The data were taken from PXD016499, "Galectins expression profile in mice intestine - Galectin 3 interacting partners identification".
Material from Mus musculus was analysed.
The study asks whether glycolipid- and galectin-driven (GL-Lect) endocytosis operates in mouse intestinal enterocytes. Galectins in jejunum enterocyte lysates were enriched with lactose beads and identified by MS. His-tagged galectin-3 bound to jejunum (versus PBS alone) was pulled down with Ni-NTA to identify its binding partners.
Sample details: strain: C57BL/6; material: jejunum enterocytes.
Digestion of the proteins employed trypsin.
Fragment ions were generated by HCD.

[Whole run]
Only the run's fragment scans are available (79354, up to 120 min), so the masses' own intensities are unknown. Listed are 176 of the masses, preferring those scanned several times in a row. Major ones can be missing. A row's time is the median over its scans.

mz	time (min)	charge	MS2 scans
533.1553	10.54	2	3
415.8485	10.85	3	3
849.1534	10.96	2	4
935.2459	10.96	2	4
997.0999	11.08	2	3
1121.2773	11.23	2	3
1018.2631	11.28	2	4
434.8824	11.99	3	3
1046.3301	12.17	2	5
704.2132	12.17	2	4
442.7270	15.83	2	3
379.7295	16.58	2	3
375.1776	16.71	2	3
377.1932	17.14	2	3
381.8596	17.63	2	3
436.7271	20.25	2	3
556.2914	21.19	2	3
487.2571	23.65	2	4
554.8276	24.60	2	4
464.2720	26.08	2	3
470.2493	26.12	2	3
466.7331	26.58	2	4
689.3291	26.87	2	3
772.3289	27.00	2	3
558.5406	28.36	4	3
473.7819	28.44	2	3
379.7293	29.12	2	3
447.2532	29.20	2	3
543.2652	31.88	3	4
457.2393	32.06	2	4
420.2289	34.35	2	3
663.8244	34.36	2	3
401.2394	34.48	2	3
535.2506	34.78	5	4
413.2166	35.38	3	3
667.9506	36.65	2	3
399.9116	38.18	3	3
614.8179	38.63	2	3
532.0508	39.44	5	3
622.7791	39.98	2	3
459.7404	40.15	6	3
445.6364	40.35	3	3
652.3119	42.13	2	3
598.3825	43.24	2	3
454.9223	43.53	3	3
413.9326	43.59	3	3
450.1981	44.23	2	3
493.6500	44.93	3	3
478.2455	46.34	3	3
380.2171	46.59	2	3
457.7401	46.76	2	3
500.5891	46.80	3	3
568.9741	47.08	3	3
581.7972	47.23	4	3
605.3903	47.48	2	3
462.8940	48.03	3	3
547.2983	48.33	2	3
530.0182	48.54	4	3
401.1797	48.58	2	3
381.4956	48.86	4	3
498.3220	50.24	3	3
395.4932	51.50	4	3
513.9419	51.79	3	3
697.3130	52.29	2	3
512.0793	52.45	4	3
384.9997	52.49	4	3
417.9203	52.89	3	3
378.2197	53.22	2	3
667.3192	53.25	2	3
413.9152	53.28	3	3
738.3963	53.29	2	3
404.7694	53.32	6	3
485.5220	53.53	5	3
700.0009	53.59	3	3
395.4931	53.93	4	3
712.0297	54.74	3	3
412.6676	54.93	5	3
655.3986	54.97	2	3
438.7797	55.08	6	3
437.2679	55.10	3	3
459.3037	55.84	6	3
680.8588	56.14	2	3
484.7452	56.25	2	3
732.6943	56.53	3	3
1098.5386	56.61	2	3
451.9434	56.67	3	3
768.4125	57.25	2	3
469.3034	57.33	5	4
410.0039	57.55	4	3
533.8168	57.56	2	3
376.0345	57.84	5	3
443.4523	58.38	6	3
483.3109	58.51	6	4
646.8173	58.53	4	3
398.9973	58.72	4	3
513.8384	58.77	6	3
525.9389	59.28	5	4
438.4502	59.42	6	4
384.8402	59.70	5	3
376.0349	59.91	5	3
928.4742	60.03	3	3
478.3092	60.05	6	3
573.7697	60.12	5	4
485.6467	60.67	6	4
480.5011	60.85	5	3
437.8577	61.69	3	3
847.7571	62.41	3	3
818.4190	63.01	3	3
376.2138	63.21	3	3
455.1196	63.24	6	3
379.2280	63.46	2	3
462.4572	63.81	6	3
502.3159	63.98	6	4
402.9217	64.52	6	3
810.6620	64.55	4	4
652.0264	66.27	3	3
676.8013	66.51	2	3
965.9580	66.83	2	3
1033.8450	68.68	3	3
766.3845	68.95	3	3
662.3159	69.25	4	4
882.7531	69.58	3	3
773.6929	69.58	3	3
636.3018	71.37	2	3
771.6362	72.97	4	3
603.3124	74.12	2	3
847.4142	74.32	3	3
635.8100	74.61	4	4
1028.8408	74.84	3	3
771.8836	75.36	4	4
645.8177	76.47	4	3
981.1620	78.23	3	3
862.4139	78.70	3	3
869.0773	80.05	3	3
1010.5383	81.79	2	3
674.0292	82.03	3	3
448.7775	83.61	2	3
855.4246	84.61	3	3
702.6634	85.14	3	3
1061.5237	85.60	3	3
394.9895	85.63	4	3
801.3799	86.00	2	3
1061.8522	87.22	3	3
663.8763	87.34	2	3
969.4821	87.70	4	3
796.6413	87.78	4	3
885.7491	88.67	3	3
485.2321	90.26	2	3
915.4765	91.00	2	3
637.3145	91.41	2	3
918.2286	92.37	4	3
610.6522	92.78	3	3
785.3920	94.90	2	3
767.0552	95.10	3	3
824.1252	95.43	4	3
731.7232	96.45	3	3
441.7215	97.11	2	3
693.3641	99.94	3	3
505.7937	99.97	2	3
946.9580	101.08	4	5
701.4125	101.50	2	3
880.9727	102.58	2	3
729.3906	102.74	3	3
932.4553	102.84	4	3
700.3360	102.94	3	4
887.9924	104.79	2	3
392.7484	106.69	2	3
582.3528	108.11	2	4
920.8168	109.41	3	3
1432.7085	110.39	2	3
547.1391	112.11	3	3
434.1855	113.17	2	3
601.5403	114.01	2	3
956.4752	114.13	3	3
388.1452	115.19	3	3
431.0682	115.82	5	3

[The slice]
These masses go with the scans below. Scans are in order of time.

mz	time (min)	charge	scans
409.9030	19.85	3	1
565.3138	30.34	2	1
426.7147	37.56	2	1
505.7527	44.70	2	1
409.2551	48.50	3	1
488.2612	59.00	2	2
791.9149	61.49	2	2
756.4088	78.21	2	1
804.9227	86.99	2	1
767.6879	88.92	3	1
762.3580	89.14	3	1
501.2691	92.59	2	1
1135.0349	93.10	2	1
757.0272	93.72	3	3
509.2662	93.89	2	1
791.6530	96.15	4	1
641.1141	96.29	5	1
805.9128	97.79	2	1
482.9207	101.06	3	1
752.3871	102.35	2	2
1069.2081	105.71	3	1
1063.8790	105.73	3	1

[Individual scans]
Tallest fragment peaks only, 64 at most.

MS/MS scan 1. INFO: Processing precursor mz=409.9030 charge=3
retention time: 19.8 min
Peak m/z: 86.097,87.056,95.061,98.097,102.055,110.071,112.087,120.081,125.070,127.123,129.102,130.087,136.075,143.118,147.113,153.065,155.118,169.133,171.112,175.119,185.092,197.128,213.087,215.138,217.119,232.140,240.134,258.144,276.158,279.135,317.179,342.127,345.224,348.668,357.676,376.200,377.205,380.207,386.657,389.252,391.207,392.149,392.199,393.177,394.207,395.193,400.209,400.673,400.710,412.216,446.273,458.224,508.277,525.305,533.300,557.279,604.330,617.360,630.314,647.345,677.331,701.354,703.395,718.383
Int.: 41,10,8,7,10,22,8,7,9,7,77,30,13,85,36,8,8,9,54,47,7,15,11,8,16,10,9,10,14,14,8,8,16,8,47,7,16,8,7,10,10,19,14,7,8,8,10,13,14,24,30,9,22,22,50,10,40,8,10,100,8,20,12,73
Annotated peaks:
m/z 147.113: y1 +K
m/z 276.158: y2 +E
m/z 533.300: y4 +EK
m/z 604.330: y5 +A
m/z 703.395: y6 +V
m/z 155.118: b1 +(+26.02)-K
m/z 412.216: b3 +QE
m/z 525.305: b4 +I
m/z 129.102: y1-H2O
m/z 130.087: y1-NH3
m/z 258.144: y2-H2O
m/z 394.207: b3-H2O
m/z 395.193: b3-NH3
m/z 508.277: b4-NH3
m/z 127.123: a1
m/z 458.224: int(AEKE)
m/z 86.097: imm. L/I
m/z 102.055: imm. E
ID: (+26.02)-KQEIVAEKEK
Match probability: 80%
Not ruled out: none in contention

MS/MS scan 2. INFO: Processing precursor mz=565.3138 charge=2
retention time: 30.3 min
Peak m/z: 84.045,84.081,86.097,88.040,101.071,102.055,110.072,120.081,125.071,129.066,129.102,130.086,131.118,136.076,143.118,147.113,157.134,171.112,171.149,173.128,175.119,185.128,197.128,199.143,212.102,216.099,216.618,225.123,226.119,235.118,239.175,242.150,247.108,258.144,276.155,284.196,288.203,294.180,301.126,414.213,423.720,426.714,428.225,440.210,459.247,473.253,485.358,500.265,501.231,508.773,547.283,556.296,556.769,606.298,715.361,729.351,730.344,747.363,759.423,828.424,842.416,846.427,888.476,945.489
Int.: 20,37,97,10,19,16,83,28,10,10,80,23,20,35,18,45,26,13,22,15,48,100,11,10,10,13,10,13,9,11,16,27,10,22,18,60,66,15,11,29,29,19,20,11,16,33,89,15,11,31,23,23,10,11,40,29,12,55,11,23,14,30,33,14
Annotated peaks:
m/z 175.119: y1 +R
m/z 288.203: y2 +L
m/z 888.476: y7
m/z 508.773: y8 2+ +Q
m/z 242.150: b2 +LQ
m/z 842.416: b7
m/z 225.123: b2-NH3
m/z 84.045: imm. E-H2O
m/z 84.081: imm. K-NH3
m/z 86.097: imm. L/I
m/z 88.040: imm. D
m/z 101.071: imm. Q
m/z 102.055: imm. E
ID: LQEEVKDLR
Match probability: 99%
Not ruled out: none in contention

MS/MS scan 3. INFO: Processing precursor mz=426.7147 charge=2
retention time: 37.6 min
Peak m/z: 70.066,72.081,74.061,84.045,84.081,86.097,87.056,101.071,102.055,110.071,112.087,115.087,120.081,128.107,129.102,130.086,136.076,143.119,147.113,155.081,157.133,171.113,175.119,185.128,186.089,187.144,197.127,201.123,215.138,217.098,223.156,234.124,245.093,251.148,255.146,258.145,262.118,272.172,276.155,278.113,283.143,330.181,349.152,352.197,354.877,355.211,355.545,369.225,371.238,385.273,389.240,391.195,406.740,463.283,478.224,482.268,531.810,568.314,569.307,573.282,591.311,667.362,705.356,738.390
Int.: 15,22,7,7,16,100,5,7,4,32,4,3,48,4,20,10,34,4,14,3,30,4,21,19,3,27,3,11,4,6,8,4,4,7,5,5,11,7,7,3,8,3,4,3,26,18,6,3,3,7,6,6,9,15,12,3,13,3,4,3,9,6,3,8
Annotated peaks:
m/z 175.119: y1 +R
m/z 391.195: y3 +TD
m/z 478.224: y4 +S
m/z 591.311: y5 +I
m/z 705.356: y6 +N
m/z 262.118: b2 +FN
m/z 245.093: b2-NH3
m/z 234.124: a2
m/z 74.061: imm. T
m/z 86.097: imm. L/I
m/z 87.056: imm. N
m/z 112.087: imm. R-NH3
m/z 120.081: imm. F
ID: FNISTDR
Match probability: 99%
Not ruled out: none in contention

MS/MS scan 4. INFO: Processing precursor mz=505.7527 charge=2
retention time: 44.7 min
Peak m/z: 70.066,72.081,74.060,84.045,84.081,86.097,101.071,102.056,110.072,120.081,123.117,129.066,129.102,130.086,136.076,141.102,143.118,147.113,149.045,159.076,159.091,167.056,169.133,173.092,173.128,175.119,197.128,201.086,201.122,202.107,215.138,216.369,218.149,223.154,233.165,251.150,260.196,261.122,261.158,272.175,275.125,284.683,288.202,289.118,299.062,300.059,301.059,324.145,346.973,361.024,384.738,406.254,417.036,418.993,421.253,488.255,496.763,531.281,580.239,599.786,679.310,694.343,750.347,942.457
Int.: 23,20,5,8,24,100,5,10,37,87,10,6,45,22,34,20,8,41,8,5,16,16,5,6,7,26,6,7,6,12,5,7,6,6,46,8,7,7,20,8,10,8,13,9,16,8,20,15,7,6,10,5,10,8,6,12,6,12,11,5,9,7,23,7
Annotated peaks:
m/z 147.113: y1 +K
m/z 580.239: y5
m/z 679.310: y6 +V
m/z 750.347: y7 +A
m/z 261.158: b2 +FL
m/z 129.102: y1-H2O
m/z 130.086: y1-NH3
m/z 233.165: a2
m/z 72.081: imm. V
m/z 84.081: imm. K-NH3
m/z 86.097: imm. L/I
m/z 120.081: imm. F
ID: FLAVC(+57.02)DASK
Match probability: 98%
Not ruled out: none in contention

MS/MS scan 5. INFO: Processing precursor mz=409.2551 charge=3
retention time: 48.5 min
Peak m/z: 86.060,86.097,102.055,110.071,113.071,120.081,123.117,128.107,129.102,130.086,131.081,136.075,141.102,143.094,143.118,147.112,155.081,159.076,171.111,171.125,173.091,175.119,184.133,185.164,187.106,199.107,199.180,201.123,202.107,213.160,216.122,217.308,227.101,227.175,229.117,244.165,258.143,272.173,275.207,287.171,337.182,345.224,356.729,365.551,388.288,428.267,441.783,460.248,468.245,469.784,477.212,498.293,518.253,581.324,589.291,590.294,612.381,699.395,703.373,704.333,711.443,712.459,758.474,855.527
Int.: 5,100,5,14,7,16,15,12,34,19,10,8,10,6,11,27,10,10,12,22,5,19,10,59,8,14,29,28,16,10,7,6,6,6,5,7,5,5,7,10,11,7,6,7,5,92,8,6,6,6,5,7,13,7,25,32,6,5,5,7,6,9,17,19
Annotated peaks:
m/z 147.112: y1 +K
m/z 275.207: y2 +K
m/z 388.288: y3 +L
m/z 758.474: y7
m/z 855.527: y8 +P
m/z 428.267: y8 2+
m/z 213.160: b2 +LV
m/z 129.102: y1-H2O
m/z 130.086: y1-NH3
m/z 469.784: y9-H2O 2+
m/z 498.293: y10-H2O 2+
m/z 185.164: a2
m/z 258.143: int(VGT)
m/z 468.245: int(PGAEL)
m/z 581.324: int(PGAELL)
m/z 86.097: imm. L/I
m/z 102.055: imm. E
ID: LVGTPGAELLKK
Match probability: 99%
Not ruled out: none in contention

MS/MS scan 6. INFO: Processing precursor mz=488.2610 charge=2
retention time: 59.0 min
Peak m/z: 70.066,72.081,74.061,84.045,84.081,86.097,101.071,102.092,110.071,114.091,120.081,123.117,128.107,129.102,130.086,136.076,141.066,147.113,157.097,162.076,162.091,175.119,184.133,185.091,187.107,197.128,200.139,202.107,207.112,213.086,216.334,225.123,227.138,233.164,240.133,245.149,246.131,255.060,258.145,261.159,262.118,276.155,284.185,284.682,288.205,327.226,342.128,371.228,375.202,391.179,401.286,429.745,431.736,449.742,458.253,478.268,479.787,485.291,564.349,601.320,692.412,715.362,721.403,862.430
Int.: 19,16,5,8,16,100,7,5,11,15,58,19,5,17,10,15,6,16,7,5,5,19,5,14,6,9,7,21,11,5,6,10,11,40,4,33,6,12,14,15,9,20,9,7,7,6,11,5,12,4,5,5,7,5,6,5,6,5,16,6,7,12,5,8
Annotated peaks:
m/z 147.113: y1 +K
m/z 276.155: y2 +E
m/z 391.179: y3 +D
m/z 601.320: y5 +IP
m/z 715.362: y6 +N
m/z 862.430: y7 +F
m/z 261.159: b2 +IF
m/z 375.202: b3 +N
m/z 129.102: y1-H2O
m/z 130.086: y1-NH3
m/z 258.145: y2-H2O
m/z 233.164: a2
m/z 185.091: int(PD-CO)
m/z 213.086: int(PD)
m/z 262.118: int(FN)
m/z 342.128: int(PDE)
m/z 70.066: imm. P
m/z 84.045: imm. E-H2O
m/z 84.081: imm. K-NH3
m/z 86.097: imm. L/I
m/z 120.081: imm. F
ID: IFNIPDEK
Match probability: 99%
Not ruled out: none in contention

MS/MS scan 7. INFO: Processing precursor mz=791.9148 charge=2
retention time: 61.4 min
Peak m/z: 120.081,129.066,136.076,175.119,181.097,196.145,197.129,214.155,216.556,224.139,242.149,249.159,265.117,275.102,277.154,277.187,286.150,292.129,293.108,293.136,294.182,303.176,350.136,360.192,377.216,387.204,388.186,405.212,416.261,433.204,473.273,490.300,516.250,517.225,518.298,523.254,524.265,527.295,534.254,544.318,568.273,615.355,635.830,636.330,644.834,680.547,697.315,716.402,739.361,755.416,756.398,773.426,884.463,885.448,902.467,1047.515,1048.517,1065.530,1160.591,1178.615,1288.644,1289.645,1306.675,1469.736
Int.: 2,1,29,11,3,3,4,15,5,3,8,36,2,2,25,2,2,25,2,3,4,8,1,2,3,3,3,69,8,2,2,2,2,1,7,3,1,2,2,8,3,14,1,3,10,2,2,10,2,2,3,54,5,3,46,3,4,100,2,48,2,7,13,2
Annotated peaks:
m/z 175.119: y1 +R
m/z 303.176: y2 +Q
m/z 416.261: y3 +I
m/z 544.318: y4 +Q
m/z 615.355: y5 +A
m/z 716.402: y6 +T
m/z 773.426: y7 +G
m/z 902.467: y8 +E
m/z 1065.530: y9 +Y
m/z 1178.615: y10 +I
m/z 1306.675: y11 +Q
m/z 1469.736: y12 +Y
m/z 277.154: b2 +IY
m/z 405.212: b3 +Q
m/z 518.298: b4 +I
m/z 286.150: y2-NH3
m/z 527.295: y4-NH3
m/z 755.416: y7-H2O
m/z 756.398: y7-NH3
m/z 884.463: y8-H2O
m/z 885.448: y8-NH3
m/z 1047.515: y9-H2O
m/z 524.265: y9-H2O 2+
m/z 1289.645: y11-NH3
m/z 644.834: y11-H2O 2+
m/z 387.204: b3-H2O
m/z 388.186: b3-NH3
m/z 249.159: a2
m/z 377.216: a3
m/z 490.300: a4
m/z 214.155: int(QI-CO)
m/z 242.149: int(QI)
m/z 292.129: int(YQ)
m/z 350.136: int(YEG)
m/z 534.254: int(QIYE)
m/z 568.273: int(YQIY)
m/z 136.076: imm. Y
ID: IYQIYEGTAQIQR
Match probability: 99%
Not ruled out: none in contention

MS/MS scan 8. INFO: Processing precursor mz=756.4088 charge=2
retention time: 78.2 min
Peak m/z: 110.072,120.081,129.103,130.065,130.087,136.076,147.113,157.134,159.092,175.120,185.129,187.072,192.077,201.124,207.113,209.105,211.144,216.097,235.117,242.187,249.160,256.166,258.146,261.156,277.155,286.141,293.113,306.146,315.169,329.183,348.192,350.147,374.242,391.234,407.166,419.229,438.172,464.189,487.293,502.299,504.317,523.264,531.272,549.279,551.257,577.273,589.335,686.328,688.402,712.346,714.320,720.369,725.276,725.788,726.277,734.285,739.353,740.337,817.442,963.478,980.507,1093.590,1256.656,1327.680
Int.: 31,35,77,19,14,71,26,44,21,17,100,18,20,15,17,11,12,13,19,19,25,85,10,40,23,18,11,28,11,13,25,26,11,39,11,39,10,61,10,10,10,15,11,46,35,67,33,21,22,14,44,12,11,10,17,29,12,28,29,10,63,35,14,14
Annotated peaks:
m/z 261.156: y2 +KN
m/z 374.242: y3 +L
m/z 502.299: y4 +Q
m/z 589.335: y5 +S
m/z 688.402: y6 +V
m/z 817.442: y7 +E
m/z 980.507: y8 +Y
m/z 1093.590: y9 +L
m/z 1256.656: y10 +Y
m/z 1327.680: y11 +A
m/z 185.129: b2 +LA
m/z 256.166: b3 +A
m/z 419.229: b4 +Y
m/z 963.478: y8-NH3
m/z 157.134: a2
m/z 391.234: a4
m/z 306.146: int(AAY)
m/z 315.169: int(VSQ)
m/z 329.183: int(SQL)
m/z 348.192: int(AYL)
m/z 136.076: imm. Y
ID: LAAYLYEVSQLKN
Match probability: 99%
Not ruled out: none in contention

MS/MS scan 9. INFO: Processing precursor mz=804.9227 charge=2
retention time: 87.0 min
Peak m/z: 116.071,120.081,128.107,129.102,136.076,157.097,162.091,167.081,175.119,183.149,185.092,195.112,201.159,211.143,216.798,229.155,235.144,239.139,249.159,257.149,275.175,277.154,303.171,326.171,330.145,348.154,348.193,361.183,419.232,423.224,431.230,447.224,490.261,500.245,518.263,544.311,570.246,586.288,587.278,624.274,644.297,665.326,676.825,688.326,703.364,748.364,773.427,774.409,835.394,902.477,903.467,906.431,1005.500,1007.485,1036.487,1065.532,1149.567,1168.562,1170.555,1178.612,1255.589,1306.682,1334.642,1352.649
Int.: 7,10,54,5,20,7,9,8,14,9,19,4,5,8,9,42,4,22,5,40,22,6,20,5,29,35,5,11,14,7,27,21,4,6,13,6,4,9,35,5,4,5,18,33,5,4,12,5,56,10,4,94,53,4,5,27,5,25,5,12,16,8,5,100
Against scan 7, the neutral mass is about 26.02 Da heavier. The peaks in common include that scan's y1, y7, y8 and y10. Shifted by that mass: that scan's b2 to 303.171, b3 to 431.230, b4 to 544.311.
Annotated peaks:
m/z 175.119: y1 +R
m/z 773.427: y7
m/z 902.477: y8 +E
m/z 1178.612: y10 +IY
m/z 303.171: b2 +(+26.02)-IY
m/z 431.230: b3 +Q
m/z 544.311: b4 +I
m/z 1065.532: b9
m/z 1306.682: b11 +QI
m/z 275.175: a2
m/z 136.076: imm. Y
ID: (+26.02)-IYQIYEGTAQIQR
Match probability: 80%
Not ruled out: none in contention

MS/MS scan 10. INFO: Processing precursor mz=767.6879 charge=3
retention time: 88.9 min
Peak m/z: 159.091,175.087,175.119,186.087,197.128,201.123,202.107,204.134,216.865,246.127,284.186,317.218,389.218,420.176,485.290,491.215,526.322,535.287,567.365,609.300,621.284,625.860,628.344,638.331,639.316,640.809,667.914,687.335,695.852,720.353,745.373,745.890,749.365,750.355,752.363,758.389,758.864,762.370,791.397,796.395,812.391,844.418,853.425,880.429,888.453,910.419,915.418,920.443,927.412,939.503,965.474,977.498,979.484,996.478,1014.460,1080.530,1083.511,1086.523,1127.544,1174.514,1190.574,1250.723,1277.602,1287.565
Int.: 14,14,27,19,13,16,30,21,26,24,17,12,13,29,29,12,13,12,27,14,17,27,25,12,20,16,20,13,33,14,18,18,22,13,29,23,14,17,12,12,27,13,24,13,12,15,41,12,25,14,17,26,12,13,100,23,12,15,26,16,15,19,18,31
Annotated peaks:
m/z 204.134: y2 +GK
m/z 317.218: y3 +L
m/z 535.287: y4 +W(+31.99)
m/z 812.391: y6 +NY
m/z 927.412: y7 +D
m/z 1014.460: y8 +S
m/z 1127.544: y9 +I
m/z 1287.565: y10 +C(+57.02)
m/z 752.363: b6
m/z 915.418: b7 +Y
m/z 1174.514: b9 +VC(+57.02)
m/z 996.478: b8-H2O
m/z 159.091: imm. W
ID: FFKDVDYVC(+57.02)ISDNYW(+31.99)LGK
Match probability: 90%
Not ruled out: none in contention

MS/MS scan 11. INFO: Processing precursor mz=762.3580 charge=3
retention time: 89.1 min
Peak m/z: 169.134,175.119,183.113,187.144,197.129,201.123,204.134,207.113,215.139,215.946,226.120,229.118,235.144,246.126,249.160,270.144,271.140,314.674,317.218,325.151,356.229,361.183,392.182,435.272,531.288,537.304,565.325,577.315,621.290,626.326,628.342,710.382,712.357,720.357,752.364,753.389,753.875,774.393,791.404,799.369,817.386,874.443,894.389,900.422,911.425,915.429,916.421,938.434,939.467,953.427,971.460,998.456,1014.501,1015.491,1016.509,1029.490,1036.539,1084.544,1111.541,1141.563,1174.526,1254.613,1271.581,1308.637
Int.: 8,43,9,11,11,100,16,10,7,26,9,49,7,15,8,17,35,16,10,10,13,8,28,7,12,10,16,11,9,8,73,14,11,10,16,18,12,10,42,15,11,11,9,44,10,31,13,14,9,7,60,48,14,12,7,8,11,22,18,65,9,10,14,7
Annotated peaks:
m/z 204.134: y2 +GK
m/z 317.218: y3 +L
m/z 911.425: y7
m/z 998.456: y8 +S
m/z 1111.541: y9 +I
m/z 1271.581: y10 +C(+57.02)
m/z 752.364: b6
m/z 915.429: b7 +Y
m/z 1014.501: b8 +V
m/z 1174.526: b9 +C(+57.02)
m/z 894.389: y7-NH3
ID: FFKDVDYVC(+57.02)ISDNYW(+15.99)LGK
Match probability: 35%
Not ruled out: none in contention

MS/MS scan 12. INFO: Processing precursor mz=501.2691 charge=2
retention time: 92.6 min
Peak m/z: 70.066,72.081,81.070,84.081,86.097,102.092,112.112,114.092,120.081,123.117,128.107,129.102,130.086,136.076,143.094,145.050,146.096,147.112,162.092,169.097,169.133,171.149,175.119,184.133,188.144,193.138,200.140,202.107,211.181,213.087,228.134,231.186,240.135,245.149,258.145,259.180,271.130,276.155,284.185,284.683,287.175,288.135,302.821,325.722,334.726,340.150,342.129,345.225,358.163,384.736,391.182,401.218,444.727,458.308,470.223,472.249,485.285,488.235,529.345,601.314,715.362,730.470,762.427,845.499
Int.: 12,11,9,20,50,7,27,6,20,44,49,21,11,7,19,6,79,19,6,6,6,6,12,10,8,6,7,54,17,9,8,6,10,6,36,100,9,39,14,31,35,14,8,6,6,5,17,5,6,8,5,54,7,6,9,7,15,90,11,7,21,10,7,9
Relative to scan 6, this peptide measures about 26.02 Da heavier. The peaks in common include scan 6's y1, y2, y3, y5 and y6. Shifted by that mass: that scan's b2 to 287.175, b3 to 401.218.
Annotated peaks:
m/z 147.112: y1 +K
m/z 276.155: y2 +E
m/z 391.182: y3 +D
m/z 488.235: y4 +P
m/z 601.314: y5 +I
m/z 715.362: y6 +N
m/z 287.175: b2 +(+26.02)-IF
m/z 401.218: b3 +N
m/z 129.102: y1-H2O
m/z 130.086: y1-NH3
m/z 258.145: y2-H2O
m/z 470.223: y4-H2O
m/z 112.112: a1
m/z 259.180: a2
m/z 200.140: int(NI-CO)
m/z 213.087: int(PD)
m/z 228.134: int(NI)
m/z 342.129: int(PDE)
m/z 70.066: imm. P
m/z 84.081: imm. K-NH3
m/z 86.097: imm. L/I
m/z 120.081: imm. F
ID: (+26.02)-IFNIPDEK
Match probability: 85%
Not ruled out: none in contention

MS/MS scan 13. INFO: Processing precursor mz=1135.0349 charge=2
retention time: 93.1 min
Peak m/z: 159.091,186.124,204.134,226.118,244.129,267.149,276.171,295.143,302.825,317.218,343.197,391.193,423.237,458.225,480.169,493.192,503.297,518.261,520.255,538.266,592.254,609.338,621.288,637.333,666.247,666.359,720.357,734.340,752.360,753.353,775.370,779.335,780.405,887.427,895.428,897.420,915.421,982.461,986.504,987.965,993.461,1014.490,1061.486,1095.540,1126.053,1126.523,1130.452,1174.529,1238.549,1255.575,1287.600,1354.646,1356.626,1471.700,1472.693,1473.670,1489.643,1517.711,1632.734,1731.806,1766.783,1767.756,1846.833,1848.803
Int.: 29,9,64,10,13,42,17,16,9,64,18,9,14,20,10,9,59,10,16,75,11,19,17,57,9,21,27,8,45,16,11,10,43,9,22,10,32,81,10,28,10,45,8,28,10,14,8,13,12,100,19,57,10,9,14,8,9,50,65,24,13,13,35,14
Compared with scan 10, this peptide measures about 31.99 Da lighter. The peaks in common include that scan's b6, b7, b9, y2 and y3. Shifted by that mass: that scan's y4 to 503.297, y6 to 780.405, y7 to 895.428, y8 to 982.461, y9 to 1095.540.
Annotated peaks:
m/z 204.134: y2 +GK
m/z 317.218: y3 +L
m/z 503.297: y4 +W
m/z 666.359: y5 +Y
m/z 780.405: y6 +N
m/z 895.428: y7 +D
m/z 982.461: y8 +S
m/z 1095.540: y9 +I
m/z 1255.575: y10 +C(+57.02)
m/z 1354.646: y11 +V
m/z 1517.711: y12 +Y
m/z 1632.734: y13 +D
m/z 1731.806: y14 +V
m/z 1846.833: y15 +D
m/z 987.965: y16 2+ +K
m/z 295.143: b2 +FF
m/z 423.237: b3 +K
m/z 538.266: b4 +D
m/z 637.333: b5 +V
m/z 752.360: b6 +D
m/z 915.421: b7 +Y
m/z 1014.490: b8 +V
m/z 1174.529: b9 +C(+57.02)
m/z 1287.600: b10 +I
m/z 1766.783: b14
m/z 186.124: y2-H2O
m/z 1238.549: y10-NH3
m/z 520.255: b4-H2O
m/z 897.420: b7-H2O
m/z 1356.626: b11-H2O
m/z 267.149: a2
m/z 609.338: a5
m/z 887.427: a7
m/z 1126.523: p-NH3 2+
m/z 244.129: int(KD)
m/z 276.171: int(FK)
m/z 343.197: int(KDV)
m/z 458.225: int(KDVD)
m/z 480.169: int(SDNY)
m/z 493.192: int(DVDY)
m/z 159.091: imm. W
ID: FFKDVDYVC(+57.02)ISDNYWLGK
Match probability: 99%
Not ruled out: none in contention

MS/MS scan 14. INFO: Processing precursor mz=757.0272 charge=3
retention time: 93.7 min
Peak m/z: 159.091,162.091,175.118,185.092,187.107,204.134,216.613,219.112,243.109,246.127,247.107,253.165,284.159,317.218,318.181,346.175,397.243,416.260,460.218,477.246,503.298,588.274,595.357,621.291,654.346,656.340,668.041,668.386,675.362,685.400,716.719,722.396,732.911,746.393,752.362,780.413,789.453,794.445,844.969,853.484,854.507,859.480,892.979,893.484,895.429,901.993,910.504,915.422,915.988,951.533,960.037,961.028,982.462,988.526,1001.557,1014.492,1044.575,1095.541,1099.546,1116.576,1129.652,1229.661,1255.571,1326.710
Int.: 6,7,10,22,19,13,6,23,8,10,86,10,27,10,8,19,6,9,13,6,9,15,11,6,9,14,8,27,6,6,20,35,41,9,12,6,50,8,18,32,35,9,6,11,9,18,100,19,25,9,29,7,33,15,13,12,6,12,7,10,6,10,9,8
Same neutral mass as scan 13, at another charge. Shared peaks include scan 13's b8, y2, y3, y4, y7, y8, y9 and y10.
Annotated peaks:
m/z 204.134: y2 +GK
m/z 317.218: y3 +L
m/z 503.298: y4 +W
m/z 895.429: y7 +DNY
m/z 982.462: y8 +S
m/z 1095.541: y9 +I
m/z 1255.571: y10 +C(+57.02)
m/z 752.362: b6
m/z 915.422: b7 +Y
m/z 1014.492: b8 +V
m/z 187.107: y2-NH3
m/z 159.091: imm. W
ID: FFKDVDYVC(+57.02)ISDNYWLGK
Match probability: 99%
Not ruled out: none in contention

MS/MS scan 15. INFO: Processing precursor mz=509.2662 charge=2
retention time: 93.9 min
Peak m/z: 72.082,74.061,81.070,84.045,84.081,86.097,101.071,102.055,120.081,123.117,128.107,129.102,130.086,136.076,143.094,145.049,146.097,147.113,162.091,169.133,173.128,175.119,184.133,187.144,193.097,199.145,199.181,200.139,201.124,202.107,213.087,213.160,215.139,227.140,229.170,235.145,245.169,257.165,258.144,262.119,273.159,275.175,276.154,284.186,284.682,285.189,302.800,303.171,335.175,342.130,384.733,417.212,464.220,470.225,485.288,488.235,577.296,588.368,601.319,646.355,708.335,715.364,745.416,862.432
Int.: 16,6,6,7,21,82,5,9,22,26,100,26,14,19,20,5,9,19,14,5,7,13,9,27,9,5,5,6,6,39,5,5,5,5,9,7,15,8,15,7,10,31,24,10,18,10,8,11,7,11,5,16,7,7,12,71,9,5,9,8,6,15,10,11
Relative to scan 6, this peptide measures about 42.01 Da heavier. The peaks in common include that scan's y1, y2, y5, y6 and y7. Moved by the same mass: scan 6's b2 to 303.171, b3 to 417.212.
Annotated peaks:
m/z 147.113: y1 +K
m/z 276.154: y2 +E
m/z 488.235: y4 +PD
m/z 601.319: y5 +I
m/z 715.364: y6 +N
m/z 862.432: y7 +F
m/z 303.171: b2 +(+42.01)-IF
m/z 417.212: b3 +N
m/z 129.102: y1-H2O
m/z 130.086: y1-NH3
m/z 258.144: y2-H2O
m/z 470.225: y4-H2O
m/z 128.107: a1
m/z 275.175: a2
m/z 213.087: int(PD)
m/z 262.119: int(FN)
m/z 342.130: int(PDE)
m/z 84.045: imm. E-H2O
m/z 84.081: imm. K-NH3
m/z 86.097: imm. L/I
m/z 102.055: imm. E
m/z 120.081: imm. F
ID: (+42.01)-IFNIPDEK
Match probability: 90%
Not ruled out: none in contention

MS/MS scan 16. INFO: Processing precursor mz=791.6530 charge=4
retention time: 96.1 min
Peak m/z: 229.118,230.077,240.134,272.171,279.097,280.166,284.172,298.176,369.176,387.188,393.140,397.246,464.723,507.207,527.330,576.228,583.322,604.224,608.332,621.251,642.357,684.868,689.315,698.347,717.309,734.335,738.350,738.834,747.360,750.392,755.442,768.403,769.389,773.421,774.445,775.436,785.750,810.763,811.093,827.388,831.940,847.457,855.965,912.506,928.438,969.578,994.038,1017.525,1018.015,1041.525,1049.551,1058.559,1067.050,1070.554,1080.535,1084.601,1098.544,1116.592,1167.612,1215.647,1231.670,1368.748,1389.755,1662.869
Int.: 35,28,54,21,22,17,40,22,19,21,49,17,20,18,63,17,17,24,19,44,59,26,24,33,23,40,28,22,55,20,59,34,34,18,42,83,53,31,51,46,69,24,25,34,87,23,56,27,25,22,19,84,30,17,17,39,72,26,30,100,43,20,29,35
Annotated peaks:
m/z 284.172: y2 +HK
m/z 583.322: y5 +EAV
m/z 698.347: y6 +D
m/z 827.388: y7 +E
m/z 928.438: y8 +T
m/z 464.723: y8 2+
m/z 1041.525: y9 +L
m/z 1098.544: y10 +G
m/z 1662.869: y16
m/z 831.940: y16 2+
m/z 1017.525: y19 2+ +FSH
m/z 1067.050: y20 2+ +V
m/z 1116.592: y21 2+ +V
m/z 1215.647: y23 2+ +PT
m/z 810.763: y23 3+
m/z 229.118: b2 +LD
m/z 507.207: b4 +YD
m/z 621.251: b5 +N
m/z 734.335: b6 +I
m/z 1080.535: y10-H2O
m/z 604.224: b5-NH3
m/z 717.309: b6-NH3
m/z 230.077: int(DN)
m/z 279.097: int(DY)
m/z 280.166: int(PTV-H2O)
m/z 298.176: int(PTV)
m/z 393.140: int(YDN)
m/z 397.246: int(PTVV)
m/z 811.093: y23 3+ iso1
ID: LDYDNIPTVVFSHPPIGTVGLTEDEAVHK
Match probability: 99%
Not ruled out: none in contention
Probably mixed in: EKEYLQTLHFDTLLDGVVPR, 3+, precursor 791.75. Ions: y2 272.171, b3 387.188, y5 527.330, y6 642.357, y7 755.442, y9 969.578, y10 1084.601, y11 1231.670

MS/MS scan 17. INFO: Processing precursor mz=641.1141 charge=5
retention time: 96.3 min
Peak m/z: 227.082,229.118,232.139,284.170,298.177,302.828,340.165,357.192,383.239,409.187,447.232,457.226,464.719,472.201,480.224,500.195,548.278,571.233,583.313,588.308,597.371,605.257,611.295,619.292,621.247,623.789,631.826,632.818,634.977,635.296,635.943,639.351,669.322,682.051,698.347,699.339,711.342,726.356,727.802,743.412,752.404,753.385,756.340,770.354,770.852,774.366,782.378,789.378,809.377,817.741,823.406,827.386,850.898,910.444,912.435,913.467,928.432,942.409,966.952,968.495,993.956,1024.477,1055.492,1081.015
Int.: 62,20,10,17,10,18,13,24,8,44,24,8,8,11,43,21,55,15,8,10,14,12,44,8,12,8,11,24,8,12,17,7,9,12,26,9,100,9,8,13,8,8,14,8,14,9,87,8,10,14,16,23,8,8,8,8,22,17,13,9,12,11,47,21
Annotated peaks: no ion series assigned
ID: unidentified

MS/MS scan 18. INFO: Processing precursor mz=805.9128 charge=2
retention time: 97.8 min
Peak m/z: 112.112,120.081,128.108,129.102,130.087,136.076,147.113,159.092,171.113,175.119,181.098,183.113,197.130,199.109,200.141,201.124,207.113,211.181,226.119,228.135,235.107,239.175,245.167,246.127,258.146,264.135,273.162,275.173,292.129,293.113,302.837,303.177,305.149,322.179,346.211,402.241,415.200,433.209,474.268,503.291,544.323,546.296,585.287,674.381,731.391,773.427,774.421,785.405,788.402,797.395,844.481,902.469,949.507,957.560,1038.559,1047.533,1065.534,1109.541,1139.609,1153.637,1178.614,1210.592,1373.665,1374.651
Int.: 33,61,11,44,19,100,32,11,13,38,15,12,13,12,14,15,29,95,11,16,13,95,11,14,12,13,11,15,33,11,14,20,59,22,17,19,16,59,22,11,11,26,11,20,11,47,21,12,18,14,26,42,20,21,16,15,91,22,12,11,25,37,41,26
Compared with scan 7, this peptide measures about 28.00 Da heavier. Shared peaks include that scan's y1, y2, y4, y7, y8, y9 and y10. Shifted by that mass: that scan's b2 to 305.149, b3 to 433.209, b4 to 546.296.
Annotated peaks:
m/z 175.119: y1 +R
m/z 303.177: y2 +Q
m/z 544.323: y4 +QI
m/z 773.427: y7 +GTA
m/z 902.469: y8 +E
m/z 1065.534: y9 +Y
m/z 1178.614: y10 +I
m/z 305.149: b2 +(+27.99)-IY
m/z 433.209: b3 +Q
m/z 546.296: b4 +I
m/z 1047.533: y9-H2O
m/z 415.200: b3-H2O
m/z 797.395: p-NH3 2+
m/z 136.076: imm. Y
ID: (+27.99)-IYQIYEGTAQIQR
Match probability: 80%
Not ruled out: none in contention

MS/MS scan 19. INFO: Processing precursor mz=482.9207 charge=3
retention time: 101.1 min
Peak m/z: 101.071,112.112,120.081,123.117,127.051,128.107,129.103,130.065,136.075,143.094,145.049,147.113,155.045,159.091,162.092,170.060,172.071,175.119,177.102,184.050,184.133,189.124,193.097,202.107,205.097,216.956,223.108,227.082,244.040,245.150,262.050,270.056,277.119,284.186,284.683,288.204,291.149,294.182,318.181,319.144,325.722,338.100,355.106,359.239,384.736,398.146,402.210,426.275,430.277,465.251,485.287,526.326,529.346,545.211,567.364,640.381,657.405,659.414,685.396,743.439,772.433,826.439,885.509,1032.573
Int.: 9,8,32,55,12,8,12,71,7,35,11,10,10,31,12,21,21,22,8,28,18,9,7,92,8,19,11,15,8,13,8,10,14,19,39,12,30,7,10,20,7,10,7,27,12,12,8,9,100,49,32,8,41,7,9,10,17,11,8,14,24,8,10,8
Annotated peaks:
m/z 175.119: y1 +R
m/z 288.204: y2 +L
m/z 359.239: y3 +A
m/z 430.277: y4 +A
m/z 529.346: y5 +V
m/z 657.405: y6 +Q
m/z 772.433: y7 +D
m/z 885.509: y8 +L
m/z 1032.573: y9 +F
m/z 172.071: b2 +GN
m/z 640.381: y6-NH3
m/z 155.045: b2-NH3
m/z 398.146: b4-NH3
m/z 545.211: b5-NH3
m/z 318.181: int(GFL)
m/z 101.071: imm. Q
m/z 120.081: imm. F
m/z 159.091: imm. W
ID: GNWGFLDQVAALR
Match probability: 99%
Not ruled out: none in contention

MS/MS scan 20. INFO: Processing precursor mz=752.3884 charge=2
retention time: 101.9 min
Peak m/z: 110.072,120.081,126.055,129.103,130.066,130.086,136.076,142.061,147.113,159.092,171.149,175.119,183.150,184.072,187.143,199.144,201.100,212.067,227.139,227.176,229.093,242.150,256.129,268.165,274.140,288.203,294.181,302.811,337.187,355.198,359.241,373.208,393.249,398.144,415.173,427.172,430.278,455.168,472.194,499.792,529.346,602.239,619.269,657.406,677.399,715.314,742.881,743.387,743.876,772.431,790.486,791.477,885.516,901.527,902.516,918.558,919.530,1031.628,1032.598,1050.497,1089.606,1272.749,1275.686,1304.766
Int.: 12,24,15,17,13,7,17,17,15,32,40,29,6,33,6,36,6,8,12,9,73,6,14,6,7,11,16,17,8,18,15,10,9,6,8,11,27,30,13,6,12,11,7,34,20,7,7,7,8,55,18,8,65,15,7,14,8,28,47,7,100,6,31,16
Annotated peaks:
m/z 175.119: y1 +R
m/z 288.203: y2 +L
m/z 359.241: y3 +A
m/z 430.278: y4 +A
m/z 529.346: y5 +V
m/z 657.406: y6 +Q
m/z 772.431: y7 +D
m/z 885.516: y8 +L
m/z 1089.606: y10 +GF
m/z 1275.686: y11 +W
m/z 229.093: b2 +(+57.02)-GN
m/z 415.173: b3 +W
m/z 472.194: b4 +G
m/z 619.269: b5 +F
m/z 212.067: b2-NH3
m/z 398.144: b3-NH3
m/z 455.168: b4-NH3
m/z 602.239: b5-NH3
m/z 715.314: b6-NH3
m/z 201.100: a2
m/z 743.387: p-H2O 2+
m/z 743.876: p-NH3 2+
m/z 242.150: int(VAA)
m/z 120.081: imm. F
m/z 159.092: imm. W
ID: (+57.02)-GNWGFLDQVAALR
Match probability: 45%
Not ruled out: none in contention

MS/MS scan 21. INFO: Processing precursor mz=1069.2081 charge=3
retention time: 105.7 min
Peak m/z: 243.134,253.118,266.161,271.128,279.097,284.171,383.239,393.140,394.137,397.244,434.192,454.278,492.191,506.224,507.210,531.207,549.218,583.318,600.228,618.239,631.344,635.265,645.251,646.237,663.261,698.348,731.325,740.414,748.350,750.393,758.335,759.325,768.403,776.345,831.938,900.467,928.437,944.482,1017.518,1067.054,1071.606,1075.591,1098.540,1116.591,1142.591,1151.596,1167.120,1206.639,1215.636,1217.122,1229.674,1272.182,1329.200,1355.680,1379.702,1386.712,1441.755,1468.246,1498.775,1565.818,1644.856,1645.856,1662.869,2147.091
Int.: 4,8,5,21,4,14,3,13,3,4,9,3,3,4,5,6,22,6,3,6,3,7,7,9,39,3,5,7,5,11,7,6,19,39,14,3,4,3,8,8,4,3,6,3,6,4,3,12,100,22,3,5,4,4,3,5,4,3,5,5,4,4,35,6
Compared with scan 16, the neutral mass is about 42.02 Da heavier. The peaks in common include that scan's y8, y10, y16, y16 2+, y19 2+, y20 2+, y21 2+ and y23 2+. Shifted by that mass: that scan's b4 to 549.218, b5 to 663.261, b6 to 776.345.
Annotated peaks:
m/z 284.171: y2 +HK
m/z 383.239: y3 +V
m/z 454.278: y4 +A
m/z 583.318: y5 +E
m/z 698.348: y6 +D
m/z 928.437: y8 +TE
m/z 1098.540: y10 +GL
m/z 1355.680: y13 +GTV
m/z 1565.818: y15 +PI
m/z 1662.869: y16 +P
m/z 831.938: y16 2+
m/z 900.467: y17 2+ +H
m/z 1017.518: y19 2+ +FS
m/z 1067.054: y20 2+ +V
m/z 1116.591: y21 2+ +V
m/z 1167.120: y22 2+ +T
m/z 1215.636: y23 2+ +P
m/z 1272.182: y24 2+ +I
m/z 1329.200: y25 2+ +N
m/z 1386.712: y26 2+ +D
m/z 1468.246: y27 2+ +Y
m/z 271.128: b2 +(+42.01)-LD
m/z 434.192: b3 +Y
m/z 549.218: b4 +D
m/z 663.261: b5 +N
m/z 776.345: b6 +I
m/z 266.161: y2-H2O
m/z 1644.856: y16-H2O
m/z 1645.856: y16-NH3
m/z 1206.639: y23-H2O 2+
m/z 253.118: b2-H2O
m/z 531.207: b4-H2O
m/z 645.251: b5-H2O
m/z 646.237: b5-NH3
m/z 758.335: b6-H2O
m/z 759.325: b6-NH3
m/z 2147.091: b20-H2O
m/z 243.134: a2
m/z 635.265: a5
m/z 748.350: a6
m/z 279.097: int(DY)
m/z 393.140: int(YDN)
m/z 397.244: int(PTVV)
m/z 506.224: int(YDNI)
m/z 631.344: int(PTVVFS)
ID: (+42.01)-LDYDNIPTVVFSHPPIGTVGLTEDEAVHK
Match probability: 65%
Not ruled out: none in contention

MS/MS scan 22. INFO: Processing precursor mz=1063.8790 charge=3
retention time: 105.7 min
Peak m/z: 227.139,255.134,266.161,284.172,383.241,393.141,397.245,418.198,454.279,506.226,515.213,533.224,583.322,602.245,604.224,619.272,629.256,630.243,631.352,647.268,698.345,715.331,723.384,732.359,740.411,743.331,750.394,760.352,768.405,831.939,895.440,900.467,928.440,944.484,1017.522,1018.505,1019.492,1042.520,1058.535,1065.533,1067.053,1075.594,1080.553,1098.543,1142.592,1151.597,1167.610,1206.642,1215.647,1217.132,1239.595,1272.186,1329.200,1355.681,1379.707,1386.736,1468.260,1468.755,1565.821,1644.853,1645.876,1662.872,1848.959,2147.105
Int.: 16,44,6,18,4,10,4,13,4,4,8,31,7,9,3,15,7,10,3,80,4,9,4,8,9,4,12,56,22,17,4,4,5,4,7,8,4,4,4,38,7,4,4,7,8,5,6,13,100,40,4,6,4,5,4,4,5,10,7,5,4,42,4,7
Relative to scan 16, this peptide measures about 26.03 Da heavier. Recurring here: scan 16's y6, y8, y10, y16, y16 2+, y19 2+, y20 2+ and y23 2+. Shifted by that mass: that scan's b5 to 647.268, b6 to 760.352.
Annotated peaks:
m/z 284.172: y2 +HK
m/z 383.241: y3 +V
m/z 454.279: y4 +A
m/z 583.322: y5 +E
m/z 698.345: y6 +D
m/z 928.440: y8 +TE
m/z 1098.543: y10 +GL
m/z 1355.681: y13 +GTV
m/z 1468.755: y14 +I
m/z 1565.821: y15 +P
m/z 1662.872: y16 +P
m/z 831.939: y16 2+
m/z 900.467: y17 2+ +H
m/z 1017.522: y19 2+ +FS
m/z 1067.053: y20 2+ +V
m/z 1215.647: y23 2+ +PTV
m/z 1272.186: y24 2+ +I
m/z 1329.200: y25 2+ +N
m/z 255.134: b2 +(+26.02)-LD
m/z 418.198: b3 +Y
m/z 533.224: b4 +D
m/z 647.268: b5 +N
m/z 760.352: b6 +I
m/z 266.161: y2-H2O
m/z 1644.853: y16-H2O
m/z 1058.535: y20-NH3 2+
m/z 1206.642: y23-H2O 2+
m/z 515.213: b4-H2O
m/z 629.256: b5-H2O
m/z 630.243: b5-NH3
m/z 743.331: b6-NH3
m/z 227.139: a2
m/z 619.272: a5
m/z 732.359: a6
m/z 393.141: int(YDN)
m/z 397.245: int(PTVV)
m/z 506.226: int(YDNI)
ID: (+26.02)-LDYDNIPTVVFSHPPIGTVGLTEDEAVHK
Match probability: 75%
Not ruled out: none in contention

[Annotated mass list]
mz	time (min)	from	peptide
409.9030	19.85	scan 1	(+26.02)-KQEIVAEKEK (uncertain)
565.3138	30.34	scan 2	LQEEVKDLR
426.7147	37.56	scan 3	FNISTDR
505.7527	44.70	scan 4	FLAVC(+57.02)DASK
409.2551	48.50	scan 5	LVGTPGAELLKK
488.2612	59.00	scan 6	IFNIPDEK
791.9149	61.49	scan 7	IYQIYEGTAQIQR
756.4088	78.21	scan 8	LAAYLYEVSQLKN
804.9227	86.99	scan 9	(+26.02)-IYQIYEGTAQIQR (uncertain)
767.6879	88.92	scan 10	FFKDVDYVC(+57.02)ISDNYW(+31.99)LGK
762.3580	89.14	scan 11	FFKDVDYVC(+57.02)ISDNYW(+15.99)LGK (only a guess)
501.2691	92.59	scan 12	(+26.02)-IFNIPDEK
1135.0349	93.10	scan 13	FFKDVDYVC(+57.02)ISDNYWLGK
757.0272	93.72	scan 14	FFKDVDYVC(+57.02)ISDNYWLGK
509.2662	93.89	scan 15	(+42.01)-IFNIPDEK
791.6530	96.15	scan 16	LDYDNIPTVVFSHPPIGTVGLTEDEAVHK
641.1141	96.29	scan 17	unknown
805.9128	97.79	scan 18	(+27.99)-IYQIYEGTAQIQR (uncertain)
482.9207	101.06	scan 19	GNWGFLDQVAALR
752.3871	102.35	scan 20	(+57.02)-GNWGFLDQVAALR (only a guess)
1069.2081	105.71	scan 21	(+42.01)-LDYDNIPTVVFSHPPIGTVGLTEDEAVHK (uncertain)
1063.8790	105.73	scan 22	(+26.02)-LDYDNIPTVVFSHPPIGTVGLTEDEAVHK (uncertain)